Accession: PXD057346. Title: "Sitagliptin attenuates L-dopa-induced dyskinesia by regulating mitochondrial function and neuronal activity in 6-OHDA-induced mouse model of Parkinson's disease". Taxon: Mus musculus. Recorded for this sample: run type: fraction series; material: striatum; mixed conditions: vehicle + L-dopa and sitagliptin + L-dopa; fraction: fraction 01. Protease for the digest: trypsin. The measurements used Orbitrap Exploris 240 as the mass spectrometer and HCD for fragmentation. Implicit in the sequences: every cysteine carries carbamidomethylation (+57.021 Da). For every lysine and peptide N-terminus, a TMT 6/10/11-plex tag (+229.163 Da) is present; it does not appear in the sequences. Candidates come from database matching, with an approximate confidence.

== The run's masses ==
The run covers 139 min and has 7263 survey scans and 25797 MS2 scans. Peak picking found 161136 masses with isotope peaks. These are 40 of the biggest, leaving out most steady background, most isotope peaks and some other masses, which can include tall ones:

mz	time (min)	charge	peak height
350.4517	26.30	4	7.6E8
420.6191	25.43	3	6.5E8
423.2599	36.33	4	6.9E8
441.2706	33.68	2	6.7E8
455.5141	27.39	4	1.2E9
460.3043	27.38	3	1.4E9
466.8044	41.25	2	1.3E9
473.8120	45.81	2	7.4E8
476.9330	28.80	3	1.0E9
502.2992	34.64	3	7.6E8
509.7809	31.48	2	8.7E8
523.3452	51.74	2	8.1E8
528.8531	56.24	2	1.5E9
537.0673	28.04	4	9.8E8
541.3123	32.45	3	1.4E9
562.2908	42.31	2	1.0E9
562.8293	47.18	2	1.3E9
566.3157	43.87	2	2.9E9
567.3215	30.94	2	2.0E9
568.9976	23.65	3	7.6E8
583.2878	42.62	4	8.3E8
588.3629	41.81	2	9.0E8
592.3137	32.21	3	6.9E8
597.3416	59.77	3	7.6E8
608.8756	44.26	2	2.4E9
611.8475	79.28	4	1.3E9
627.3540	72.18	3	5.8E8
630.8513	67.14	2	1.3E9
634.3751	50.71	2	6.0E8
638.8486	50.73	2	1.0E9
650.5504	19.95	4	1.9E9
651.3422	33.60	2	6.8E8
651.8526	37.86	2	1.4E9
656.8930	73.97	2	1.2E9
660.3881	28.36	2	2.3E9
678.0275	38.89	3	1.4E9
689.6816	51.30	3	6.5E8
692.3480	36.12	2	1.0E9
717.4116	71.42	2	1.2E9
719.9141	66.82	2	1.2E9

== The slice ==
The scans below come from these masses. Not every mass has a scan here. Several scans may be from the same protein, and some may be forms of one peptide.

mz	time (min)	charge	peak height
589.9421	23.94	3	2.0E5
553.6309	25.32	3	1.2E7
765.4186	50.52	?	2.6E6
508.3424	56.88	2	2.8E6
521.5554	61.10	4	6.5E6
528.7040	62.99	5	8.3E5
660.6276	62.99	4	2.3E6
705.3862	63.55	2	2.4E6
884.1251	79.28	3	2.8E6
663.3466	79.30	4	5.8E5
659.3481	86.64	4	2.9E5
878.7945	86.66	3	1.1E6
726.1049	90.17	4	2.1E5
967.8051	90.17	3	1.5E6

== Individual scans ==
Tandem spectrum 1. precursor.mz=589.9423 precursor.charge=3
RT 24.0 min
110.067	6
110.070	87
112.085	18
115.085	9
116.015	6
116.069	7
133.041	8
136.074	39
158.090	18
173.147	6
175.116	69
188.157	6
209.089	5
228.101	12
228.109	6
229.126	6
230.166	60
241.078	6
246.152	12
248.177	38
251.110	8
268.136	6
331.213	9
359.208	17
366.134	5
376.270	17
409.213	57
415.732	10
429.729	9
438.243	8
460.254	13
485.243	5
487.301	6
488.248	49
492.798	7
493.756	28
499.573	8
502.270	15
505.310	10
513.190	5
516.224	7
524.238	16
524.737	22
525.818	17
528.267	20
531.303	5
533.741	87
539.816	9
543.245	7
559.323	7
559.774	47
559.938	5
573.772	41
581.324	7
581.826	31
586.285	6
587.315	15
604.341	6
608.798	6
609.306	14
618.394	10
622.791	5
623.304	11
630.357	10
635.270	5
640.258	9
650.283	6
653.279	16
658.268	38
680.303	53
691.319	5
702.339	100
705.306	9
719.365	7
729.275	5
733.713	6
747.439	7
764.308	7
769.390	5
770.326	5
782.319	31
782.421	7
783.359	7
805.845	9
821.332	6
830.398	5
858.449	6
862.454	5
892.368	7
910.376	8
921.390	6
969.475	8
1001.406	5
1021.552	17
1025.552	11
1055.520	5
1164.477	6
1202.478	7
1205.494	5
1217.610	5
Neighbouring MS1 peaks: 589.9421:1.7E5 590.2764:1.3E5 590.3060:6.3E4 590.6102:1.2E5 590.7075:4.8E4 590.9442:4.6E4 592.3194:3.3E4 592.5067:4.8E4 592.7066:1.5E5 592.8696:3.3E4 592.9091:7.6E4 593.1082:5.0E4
Matched peaks: 112.085 [imm R-NH3]; 136.074 [imm Y]; 158.090 [y_1-NH3]; 175.116 [y_1]; 229.126 [y_2-NH3]; 230.166 [tag ion]; 246.152 [y_2]; 331.213 [a_1]; 359.208 [b_1]; 409.213 [y_3]; 460.254 [a_2]; 485.243 [b_6-NH3++]; 488.248 [b_2]; 493.756 [b_6++]; 524.238 [y_4]; 524.737 [y_8-H2O++]; 533.741 [y_8++]; 543.245 [int QREE]; 559.323 [a_3]; 587.315 [b_3]; 622.791 [b_8++]; 635.270 [y_5-H2O]; 653.279 [y_5]; 680.303 [b_9++]; 702.339 [b_4]; 705.306 [y_11++]; 764.308 [y_6-H2O]; 782.319 [y_6]; 830.398 [b_5]; 921.390 [y_7-NH3]; 969.475 [b_6-NH3]; 1164.477 [y_9-NH3]
Candidates:
- EEVDQREEDYAR (0.99)
Protein: Spectrin beta chain (Sptbn4, Q8VIE5)

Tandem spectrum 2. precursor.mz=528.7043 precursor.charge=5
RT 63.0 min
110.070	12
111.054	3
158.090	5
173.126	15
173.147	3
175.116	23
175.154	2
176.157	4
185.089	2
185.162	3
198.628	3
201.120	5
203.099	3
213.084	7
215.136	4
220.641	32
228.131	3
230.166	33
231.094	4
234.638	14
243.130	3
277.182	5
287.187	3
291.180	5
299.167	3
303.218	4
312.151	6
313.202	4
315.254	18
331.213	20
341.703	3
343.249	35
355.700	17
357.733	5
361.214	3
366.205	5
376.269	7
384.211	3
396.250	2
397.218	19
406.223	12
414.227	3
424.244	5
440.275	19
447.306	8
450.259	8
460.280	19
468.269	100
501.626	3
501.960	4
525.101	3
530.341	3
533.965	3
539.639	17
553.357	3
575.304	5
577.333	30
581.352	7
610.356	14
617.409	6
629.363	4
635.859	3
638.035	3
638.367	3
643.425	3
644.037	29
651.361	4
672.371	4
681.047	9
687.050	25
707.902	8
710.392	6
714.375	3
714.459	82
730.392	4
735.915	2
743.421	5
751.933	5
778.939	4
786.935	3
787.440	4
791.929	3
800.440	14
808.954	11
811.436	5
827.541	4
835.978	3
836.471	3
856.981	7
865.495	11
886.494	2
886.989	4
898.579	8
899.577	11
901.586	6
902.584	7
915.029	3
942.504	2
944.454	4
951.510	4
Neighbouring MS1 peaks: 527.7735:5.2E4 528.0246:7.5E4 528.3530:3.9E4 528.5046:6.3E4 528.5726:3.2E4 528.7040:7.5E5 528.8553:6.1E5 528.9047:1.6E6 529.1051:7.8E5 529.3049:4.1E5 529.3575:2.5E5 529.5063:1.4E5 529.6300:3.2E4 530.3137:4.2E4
Matched peaks: 110.070 [imm H]; 158.090 [y_1-NH3]; 173.126 [int TV-CO]; 175.116 [y_1]; 201.120 [int TV]; 203.099 [int ET-CO]; 213.084 [int ET-H2O]; 215.136 [int IE-CO]; 228.131 [int IN]; 230.166 [tag ion]; 231.094 [int ET]; 234.638 [b_2++]; 243.130 [int IE]; 291.180 [b_3++]; 299.167 [int INA]; 303.218 [a_1]; 331.213 [b_1]; 355.700 [b_4++]; 361.214 [y_3]; 366.205 [y_6++]; 397.218 [b_5-H2O++]; 406.223 [b_5++]; 440.275 [a_2]; 450.259 [b_2-H2O]; 460.280 [y_4]; 468.269 [b_2]; 501.626 [y_11+++]; 501.960 [y_11+++ M+1]; 525.101 [precursor-H2O^5]; 539.639 [y_12+++]; 553.357 [a_3]; 575.304 [y_5]; 577.333 [y_13+++]; 581.352 [b_3]; 610.356 [y_14+++]; 643.425 [int ALKT]; 644.037 [y_15+++]; 651.361 [y_9-NH3++]; 687.050 [y_16+++]; 707.902 [y_10-NH3++]; 710.392 [b_4]; 714.375 [y_6-NH3]; 743.421 [y_11-NH3++]; 751.933 [y_11++]; 800.440 [y_12-NH3++]; 808.954 [y_12++]; 811.436 [b_5]; 856.981 [y_13-NH3++]; 865.495 [y_13++]; 915.029 [y_14++]
Candidates:
- THIETVINALKTERDVSVR (0.99)
Protein: AP-2 complex subunit alpha-2 (Ap2a2, P17427)

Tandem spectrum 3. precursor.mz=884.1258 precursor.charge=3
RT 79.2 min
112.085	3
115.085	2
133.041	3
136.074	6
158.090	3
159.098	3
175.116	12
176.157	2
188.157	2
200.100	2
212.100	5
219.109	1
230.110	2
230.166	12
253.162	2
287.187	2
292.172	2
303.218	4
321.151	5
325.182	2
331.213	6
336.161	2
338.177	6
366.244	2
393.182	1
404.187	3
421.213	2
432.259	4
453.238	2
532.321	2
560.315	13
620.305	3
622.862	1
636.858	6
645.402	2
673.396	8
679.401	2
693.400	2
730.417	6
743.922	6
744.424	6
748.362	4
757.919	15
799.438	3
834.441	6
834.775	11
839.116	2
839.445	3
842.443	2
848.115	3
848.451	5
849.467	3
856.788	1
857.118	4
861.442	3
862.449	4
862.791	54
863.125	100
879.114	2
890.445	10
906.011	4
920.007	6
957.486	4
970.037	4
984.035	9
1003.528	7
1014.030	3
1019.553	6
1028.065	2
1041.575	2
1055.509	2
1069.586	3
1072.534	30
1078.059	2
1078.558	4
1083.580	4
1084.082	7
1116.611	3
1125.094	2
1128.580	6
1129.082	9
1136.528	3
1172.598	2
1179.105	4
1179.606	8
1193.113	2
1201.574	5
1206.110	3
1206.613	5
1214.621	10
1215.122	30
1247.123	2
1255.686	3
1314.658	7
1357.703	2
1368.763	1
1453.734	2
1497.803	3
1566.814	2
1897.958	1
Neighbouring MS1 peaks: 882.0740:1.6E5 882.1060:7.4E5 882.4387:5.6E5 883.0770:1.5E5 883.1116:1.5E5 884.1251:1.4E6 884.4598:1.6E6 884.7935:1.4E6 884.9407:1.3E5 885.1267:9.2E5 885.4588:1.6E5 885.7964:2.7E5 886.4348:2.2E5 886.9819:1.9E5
Matched peaks: 112.085 [imm R-NH3]; 133.041 [imm C(cam)]; 136.074 [imm Y]; 158.090 [y_1-NH3]; 175.116 [y_1]; 230.166 [tag ion]; 303.218 [a_1]; 321.151 [y_2-NH3]; 325.182 [int PNL]; 331.213 [b_1]; 338.177 [y_2]; 421.213 [y_3-CH4SO]; 432.259 [b_2]; 453.238 [int PNLQ]; 532.321 [a_3]; 560.315 [b_3]; 620.305 [y_5-CH4SO]; 636.858 [b_9++]; 645.402 [a_4]; 673.396 [b_4]; 693.400 [b_10++]; 730.417 [b_5]; 748.362 [y_6-CH4SO]; 757.919 [b_11++]; 861.442 [y_7-CH4SO]; 862.449 [a_6]; 862.791 [precursor-CH4SO+++]; 863.125 [precursor-CH4SO+++ M+1]; 890.445 [b_6]; 920.007 [b_14++]; 984.035 [b_15++]; 1003.528 [b_7]; 1019.553 [b_16++]; 1072.534 [y_9-CH4SO]; 1083.580 [b_17++]; 1084.082 [b_17++ M+1]; 1116.611 [b_8]; 1136.528 [y_9]; 1201.574 [y_10-CH4SO]; 1255.686 [b_9-NH3]; 1314.658 [y_11-CH4SO]; 1368.763 [b_10-NH3]; 1497.803 [b_11-NH3]
Candidates:
- TTQIGCLLRLEPNLQAQM[Oxidation]YR (0.99)
Protein: AP-2 complex subunit alpha-2 (Ap2a2, P17427)

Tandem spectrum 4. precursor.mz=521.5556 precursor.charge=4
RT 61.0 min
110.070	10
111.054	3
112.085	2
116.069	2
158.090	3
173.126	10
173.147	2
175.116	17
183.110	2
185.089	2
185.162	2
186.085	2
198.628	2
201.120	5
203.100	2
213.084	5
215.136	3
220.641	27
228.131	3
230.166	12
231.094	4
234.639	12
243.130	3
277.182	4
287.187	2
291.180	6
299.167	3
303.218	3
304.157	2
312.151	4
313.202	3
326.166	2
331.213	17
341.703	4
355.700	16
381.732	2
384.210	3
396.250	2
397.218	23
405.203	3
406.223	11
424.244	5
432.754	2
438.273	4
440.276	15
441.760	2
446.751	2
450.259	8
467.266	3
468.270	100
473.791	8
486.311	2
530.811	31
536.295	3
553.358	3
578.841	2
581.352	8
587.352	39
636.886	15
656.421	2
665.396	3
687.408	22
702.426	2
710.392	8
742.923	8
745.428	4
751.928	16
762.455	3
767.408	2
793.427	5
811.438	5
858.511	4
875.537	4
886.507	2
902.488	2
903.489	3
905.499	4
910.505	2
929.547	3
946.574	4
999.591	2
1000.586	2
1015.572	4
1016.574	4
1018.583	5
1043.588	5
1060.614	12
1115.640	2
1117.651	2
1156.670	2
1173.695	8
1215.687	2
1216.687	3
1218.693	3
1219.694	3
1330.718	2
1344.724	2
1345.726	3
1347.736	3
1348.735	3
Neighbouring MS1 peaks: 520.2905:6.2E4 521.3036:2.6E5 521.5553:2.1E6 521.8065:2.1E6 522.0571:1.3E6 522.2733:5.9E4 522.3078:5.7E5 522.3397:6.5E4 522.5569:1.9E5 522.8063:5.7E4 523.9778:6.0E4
Against scan 2, the neutral mass is about 556.29 Da lighter. Shared peaks include scan 2's b_2++, b_3, b_3++, b_4, b_4++, b_5, b_5++ and y_1. Shifted by that mass, divided by the ion's charge: scan 2's y_11++ to 473.791 (y_6++ here), y_12++ to 530.811 (y_7++ here), y_13++ to 587.352 (y_8++ here), y_14++ to 636.886 (y_9++ here).
Matched peaks: 110.070 [imm H]; 112.085 [imm R-NH3]; 158.090 [y_1-NH3]; 173.126 [int TV-CO]; 175.116 [y_1]; 183.110 [int TV-H2O]; 186.085 [int NA]; 201.120 [int TV]; 203.100 [int ET-CO]; 213.084 [int ET-H2O]; 215.136 [int IE-CO]; 228.131 [int IN]; 230.166 [tag ion]; 231.094 [int ET]; 234.639 [b_2++]; 243.130 [int IE]; 291.180 [b_3++]; 299.167 [int INA]; 303.218 [a_1]; 304.157 [y_2]; 331.213 [b_1]; 355.700 [b_4++]; 381.732 [y_4++]; 397.218 [b_5-H2O++]; 405.203 [y_3]; 406.223 [b_5++]; 438.273 [y_5++]; 440.276 [a_2]; 446.751 [b_6-H2O++]; 450.259 [b_2-H2O]; 468.270 [b_2]; 473.791 [y_6++]; 530.811 [y_7++]; 553.358 [a_3]; 578.841 [y_8-NH3++]; 581.352 [b_3]; 587.352 [y_8++]; 636.886 [y_9++]; 656.421 [int NALK]; 687.408 [y_10++]; 710.392 [b_4]; 742.923 [y_11-H2O++]; 745.428 [y_4-NH3]; 751.928 [y_11++]; 762.455 [y_4]; 793.427 [b_5-H2O]; 811.438 [b_5]; 858.511 [y_5-NH3]; 875.537 [y_5]; 910.505 [b_6]; 929.547 [y_6-NH3]; 946.574 [y_6]; 1043.588 [y_7-NH3]; 1060.614 [y_7]; 1156.670 [y_8-NH3]; 1173.695 [y_8]
Candidates:
- THIETVINALKTER (0.99)
Protein: AP-2 complex subunit alpha-2 (Ap2a2, P17427)

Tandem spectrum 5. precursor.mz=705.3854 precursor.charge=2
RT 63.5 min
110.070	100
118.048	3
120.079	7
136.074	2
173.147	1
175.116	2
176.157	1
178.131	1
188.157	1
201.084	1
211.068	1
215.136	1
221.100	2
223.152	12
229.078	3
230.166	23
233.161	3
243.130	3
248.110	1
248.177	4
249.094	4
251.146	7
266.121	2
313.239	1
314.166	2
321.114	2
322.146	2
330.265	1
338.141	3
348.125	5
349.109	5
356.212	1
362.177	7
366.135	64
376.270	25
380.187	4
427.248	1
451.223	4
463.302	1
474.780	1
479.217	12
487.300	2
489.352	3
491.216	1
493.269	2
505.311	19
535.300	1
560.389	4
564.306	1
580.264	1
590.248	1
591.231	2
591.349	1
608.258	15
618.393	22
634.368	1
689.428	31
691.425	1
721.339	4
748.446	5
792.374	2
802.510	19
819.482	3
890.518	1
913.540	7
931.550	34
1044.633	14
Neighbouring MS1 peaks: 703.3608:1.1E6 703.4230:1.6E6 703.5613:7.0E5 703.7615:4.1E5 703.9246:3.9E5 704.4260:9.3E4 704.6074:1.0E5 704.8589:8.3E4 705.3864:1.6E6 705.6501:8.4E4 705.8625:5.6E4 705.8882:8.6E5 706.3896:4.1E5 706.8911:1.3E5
Matched peaks: no ion series assigned
Candidates: none found

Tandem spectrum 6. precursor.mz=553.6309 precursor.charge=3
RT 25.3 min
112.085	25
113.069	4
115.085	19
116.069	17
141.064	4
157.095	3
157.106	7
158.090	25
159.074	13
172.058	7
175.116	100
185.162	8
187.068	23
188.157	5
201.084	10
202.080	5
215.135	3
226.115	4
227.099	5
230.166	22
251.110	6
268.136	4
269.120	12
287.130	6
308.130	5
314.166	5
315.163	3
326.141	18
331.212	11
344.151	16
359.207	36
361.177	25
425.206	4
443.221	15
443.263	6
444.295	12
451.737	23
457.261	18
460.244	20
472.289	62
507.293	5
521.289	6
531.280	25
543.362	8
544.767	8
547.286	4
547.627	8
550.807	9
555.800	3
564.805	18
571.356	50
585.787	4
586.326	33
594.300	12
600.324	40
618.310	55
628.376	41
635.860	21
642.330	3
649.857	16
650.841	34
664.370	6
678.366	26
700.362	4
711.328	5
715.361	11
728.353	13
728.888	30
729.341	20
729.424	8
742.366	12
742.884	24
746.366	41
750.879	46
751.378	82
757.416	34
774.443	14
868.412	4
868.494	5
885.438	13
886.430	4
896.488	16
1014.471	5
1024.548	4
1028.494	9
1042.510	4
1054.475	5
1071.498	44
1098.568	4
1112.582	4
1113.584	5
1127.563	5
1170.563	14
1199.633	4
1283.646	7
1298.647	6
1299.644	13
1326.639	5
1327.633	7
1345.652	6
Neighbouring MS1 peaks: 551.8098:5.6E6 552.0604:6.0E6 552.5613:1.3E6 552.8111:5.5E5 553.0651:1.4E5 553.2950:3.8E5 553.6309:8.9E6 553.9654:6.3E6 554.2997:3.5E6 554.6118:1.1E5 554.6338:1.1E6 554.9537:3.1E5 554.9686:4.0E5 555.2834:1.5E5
Matched peaks: 112.085 [imm R-NH3]; 141.064 [int SA-H2O]; 157.095 [int VG]; 157.106 [y_1-H2O]; 158.090 [y_1-NH3]; 159.074 [int SA]; 175.116 [y_1]; 187.068 [int GE]; 230.166 [tag ion]; 287.130 [y_2-NH3]; 315.163 [int SAVG]; 331.212 [a_1]; 344.151 [y_3-NH3]; 359.207 [b_1]; 361.177 [y_3]; 443.221 [y_4-NH3]; 444.295 [a_2]; 451.737 [y_8++]; 457.261 [b_6++]; 460.244 [y_4]; 472.289 [b_2]; 521.289 [b_7++]; 531.280 [y_5]; 543.362 [a_3]; 544.767 [y_10++]; 547.627 [precursor-H2O+++]; 555.800 [b_8-H2O++]; 564.805 [b_8++]; 571.356 [b_3]; 585.787 [y_11-NH3++]; 594.300 [y_11++]; 600.324 [b_9++]; 618.310 [y_6]; 628.376 [b_4]; 642.330 [y_12-NH3++]; 649.857 [b_10++]; 650.841 [y_12++]; 678.366 [b_11++]; 728.353 [y_7-H2O]; 729.341 [y_7-NH3]; 729.424 [a_5]; 742.884 [b_12++]; 746.366 [y_7]; 757.416 [b_5]; 885.438 [y_8-NH3]; 896.488 [b_6-NH3]; 1014.471 [y_9-NH3]; 1024.548 [b_7-NH3]; 1071.498 [y_10-NH3]; 1170.563 [y_11-NH3]; 1199.633 [b_9]; 1283.646 [y_12-NH3]
Candidates:
- ELVGERQSAVGER (0.99)
Protein: Spectrin beta chain (Sptbn4, Q8VIE5)

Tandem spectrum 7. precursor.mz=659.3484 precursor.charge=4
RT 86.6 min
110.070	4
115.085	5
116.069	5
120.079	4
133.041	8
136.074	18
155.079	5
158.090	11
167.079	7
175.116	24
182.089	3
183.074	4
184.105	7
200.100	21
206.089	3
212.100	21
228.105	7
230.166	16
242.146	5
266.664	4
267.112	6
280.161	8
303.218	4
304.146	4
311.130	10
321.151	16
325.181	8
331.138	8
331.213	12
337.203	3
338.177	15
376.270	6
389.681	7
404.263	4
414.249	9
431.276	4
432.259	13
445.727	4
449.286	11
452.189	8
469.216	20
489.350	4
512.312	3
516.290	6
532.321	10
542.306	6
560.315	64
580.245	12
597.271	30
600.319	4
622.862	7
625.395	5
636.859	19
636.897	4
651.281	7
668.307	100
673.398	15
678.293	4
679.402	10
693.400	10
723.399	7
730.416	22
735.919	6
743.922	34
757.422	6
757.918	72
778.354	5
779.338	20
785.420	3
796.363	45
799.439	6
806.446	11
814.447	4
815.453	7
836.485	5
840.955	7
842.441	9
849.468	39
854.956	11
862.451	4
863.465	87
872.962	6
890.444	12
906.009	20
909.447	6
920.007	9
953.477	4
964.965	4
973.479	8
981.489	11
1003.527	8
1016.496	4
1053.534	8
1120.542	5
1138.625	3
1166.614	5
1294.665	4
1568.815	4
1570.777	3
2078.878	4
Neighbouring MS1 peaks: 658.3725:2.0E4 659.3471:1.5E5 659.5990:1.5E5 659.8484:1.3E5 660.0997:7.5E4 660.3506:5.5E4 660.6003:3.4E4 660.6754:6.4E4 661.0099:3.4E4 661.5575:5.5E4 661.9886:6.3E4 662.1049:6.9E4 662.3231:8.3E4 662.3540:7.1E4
Relative to scan 3, the neutral mass is about 15.99 Da lighter. Recurring here: scan 3's b_6, b_7, b_9++, b_10++, b_11++, b_14++, y_1 and y_2. Shifted by that mass: scan 3's y_9 to 1120.542.
Matched peaks: 133.041 [imm C(cam)]; 136.074 [imm Y]; 158.090 [y_1-NH3]; 175.116 [y_1]; 184.105 [int PN-CO]; 200.100 [int QA]; 212.100 [int PN]; 230.166 [tag ion]; 242.146 [int QI]; 303.218 [a_1]; 321.151 [y_2-NH3]; 325.181 [int PNL]; 331.138 [int IGC]; 331.213 [b_1]; 338.177 [y_2]; 404.263 [a_2]; 414.249 [b_2-H2O]; 432.259 [b_2]; 452.189 [y_3-NH3]; 469.216 [y_3]; 512.312 [int LRLE]; 532.321 [a_3]; 542.306 [b_3-H2O]; 560.315 [b_3]; 580.245 [y_4-NH3]; 597.271 [y_4]; 636.859 [b_9++]; 651.281 [y_5-NH3]; 668.307 [y_5]; 673.398 [b_4]; 693.400 [b_10++]; 730.416 [b_5]; 757.918 [b_11++]; 779.338 [y_6-NH3]; 796.363 [y_6]; 806.446 [b_12++]; 854.956 [b_13-NH3++]; 862.451 [a_6]; 863.465 [b_13++]; 872.962 [y_14++]; 890.444 [b_6]; 909.447 [y_7]; 920.007 [b_14++]; 981.489 [y_16++]; 1003.527 [b_7]; 1120.542 [y_9]
Candidates:
- TTQIGCLLRLEPNLQAQMYR (0.99)
Protein: AP-2 complex subunit alpha-2 (Ap2a2, P17427)

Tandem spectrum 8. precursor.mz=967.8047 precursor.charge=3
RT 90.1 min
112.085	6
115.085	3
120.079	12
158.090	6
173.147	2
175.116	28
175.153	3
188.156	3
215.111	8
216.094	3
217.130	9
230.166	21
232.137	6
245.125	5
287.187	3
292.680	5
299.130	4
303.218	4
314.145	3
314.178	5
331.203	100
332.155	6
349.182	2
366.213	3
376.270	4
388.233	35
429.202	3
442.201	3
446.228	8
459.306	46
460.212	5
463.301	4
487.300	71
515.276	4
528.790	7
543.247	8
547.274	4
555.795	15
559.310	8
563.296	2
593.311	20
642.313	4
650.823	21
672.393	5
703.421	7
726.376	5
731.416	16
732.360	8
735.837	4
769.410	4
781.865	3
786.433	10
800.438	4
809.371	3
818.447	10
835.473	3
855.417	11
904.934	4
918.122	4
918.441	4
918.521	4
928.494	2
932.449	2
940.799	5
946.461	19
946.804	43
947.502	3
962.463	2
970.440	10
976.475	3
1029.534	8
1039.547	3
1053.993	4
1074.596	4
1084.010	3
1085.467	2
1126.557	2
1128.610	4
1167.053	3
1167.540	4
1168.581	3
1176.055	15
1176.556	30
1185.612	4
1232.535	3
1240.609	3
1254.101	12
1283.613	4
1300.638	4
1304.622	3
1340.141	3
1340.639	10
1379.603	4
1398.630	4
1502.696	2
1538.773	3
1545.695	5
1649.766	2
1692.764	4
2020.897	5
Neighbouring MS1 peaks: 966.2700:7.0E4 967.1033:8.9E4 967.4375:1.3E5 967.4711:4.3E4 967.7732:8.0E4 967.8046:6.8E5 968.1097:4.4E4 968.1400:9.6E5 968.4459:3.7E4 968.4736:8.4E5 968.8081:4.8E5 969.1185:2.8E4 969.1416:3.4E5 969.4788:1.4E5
Matched peaks: 112.085 [imm R-NH3]; 120.079 [imm F]; 158.090 [y_1-NH3]; 175.116 [y_1]; 215.111 [y_2-NH3]; 216.094 [int SQ]; 217.130 [int PF-CO]; 230.166 [tag ion]; 232.137 [y_2]; 245.125 [int PF]; 303.218 [a_1]; 314.145 [int PFS-H2O]; 314.178 [y_3-NH3]; 331.203 [y_3]; 332.155 [int PFS]; 388.233 [b_2]; 429.202 [y_4-NH3]; 446.228 [y_4]; 459.306 [a_3]; 460.212 [int PFSQ]; 487.300 [b_3]; 528.790 [y_9++]; 559.310 [y_5]; 593.311 [y_10++]; 642.313 [y_11-NH3++]; 650.823 [y_11++]; 672.393 [y_6]; 703.421 [a_5]; 731.416 [b_5]; 769.410 [y_7-NH3]; 781.865 [y_13++]; 786.433 [y_7]; 800.438 [b_6-H2O]; 818.447 [b_6]; 904.934 [y_15++]; 928.494 [b_7-H2O]; 1029.534 [b_8-CH4SO]; 1039.547 [y_9-NH3]; 1128.610 [b_9-CH4SO]; 1168.581 [y_10-NH3]; 1185.612 [y_10]; 1283.613 [y_11-NH3]; 1300.638 [y_11]; 1398.630 [y_12-NH3]; 1545.695 [y_13-NH3]; 1692.764 [y_14-NH3]
Candidates:
- TGVPFSQM[Oxidation]VFFDDENRNIIDVGR (0.99)
Protein: Magnesium-dependent phosphatase 1 (Mdp1, Q9D967)

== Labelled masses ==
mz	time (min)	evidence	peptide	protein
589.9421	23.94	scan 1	EEVDQREEDYAR	Sptbn4
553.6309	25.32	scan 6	ELVGERQSAVGER	Sptbn4
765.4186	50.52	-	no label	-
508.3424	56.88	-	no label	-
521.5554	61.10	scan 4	THIETVINALKTER	Ap2a2
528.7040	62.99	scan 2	THIETVINALKTERDVSVR	Ap2a2
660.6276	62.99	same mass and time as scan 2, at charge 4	THIETVINALKTERDVSVR	Ap2a2
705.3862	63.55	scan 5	no label	-
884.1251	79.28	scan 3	TTQIGCLLRLEPNLQAQM[Oxidation]YR	Ap2a2
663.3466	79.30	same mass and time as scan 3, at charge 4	TTQIGCLLRLEPNLQAQM[Oxidation]YR	Ap2a2
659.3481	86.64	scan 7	TTQIGCLLRLEPNLQAQMYR	Ap2a2
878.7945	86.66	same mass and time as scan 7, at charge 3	TTQIGCLLRLEPNLQAQMYR	Ap2a2
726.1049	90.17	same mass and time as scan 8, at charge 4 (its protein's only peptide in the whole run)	TGVPFSQM[Oxidation]VFFDDENRNIIDVGR	Mdp1 (rests on one peptide)
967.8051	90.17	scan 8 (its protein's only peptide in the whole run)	TGVPFSQM[Oxidation]VFFDDENRNIIDVGR	Mdp1 (rests on one peptide)

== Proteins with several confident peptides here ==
- Scans 1 and 6: 2 peptides of Spectrin beta chain (Sptbn4, Q8VIE5). These scans cover residues 1133-1144 and 1480-1492 of its 2561 residues.
- Scans 2, 3, 4 and 7: 3 peptides of AP-2 complex subunit alpha-2 (Ap2a2, P17427). These scans cover residues 367-385 and 897-916 of its 938 residues.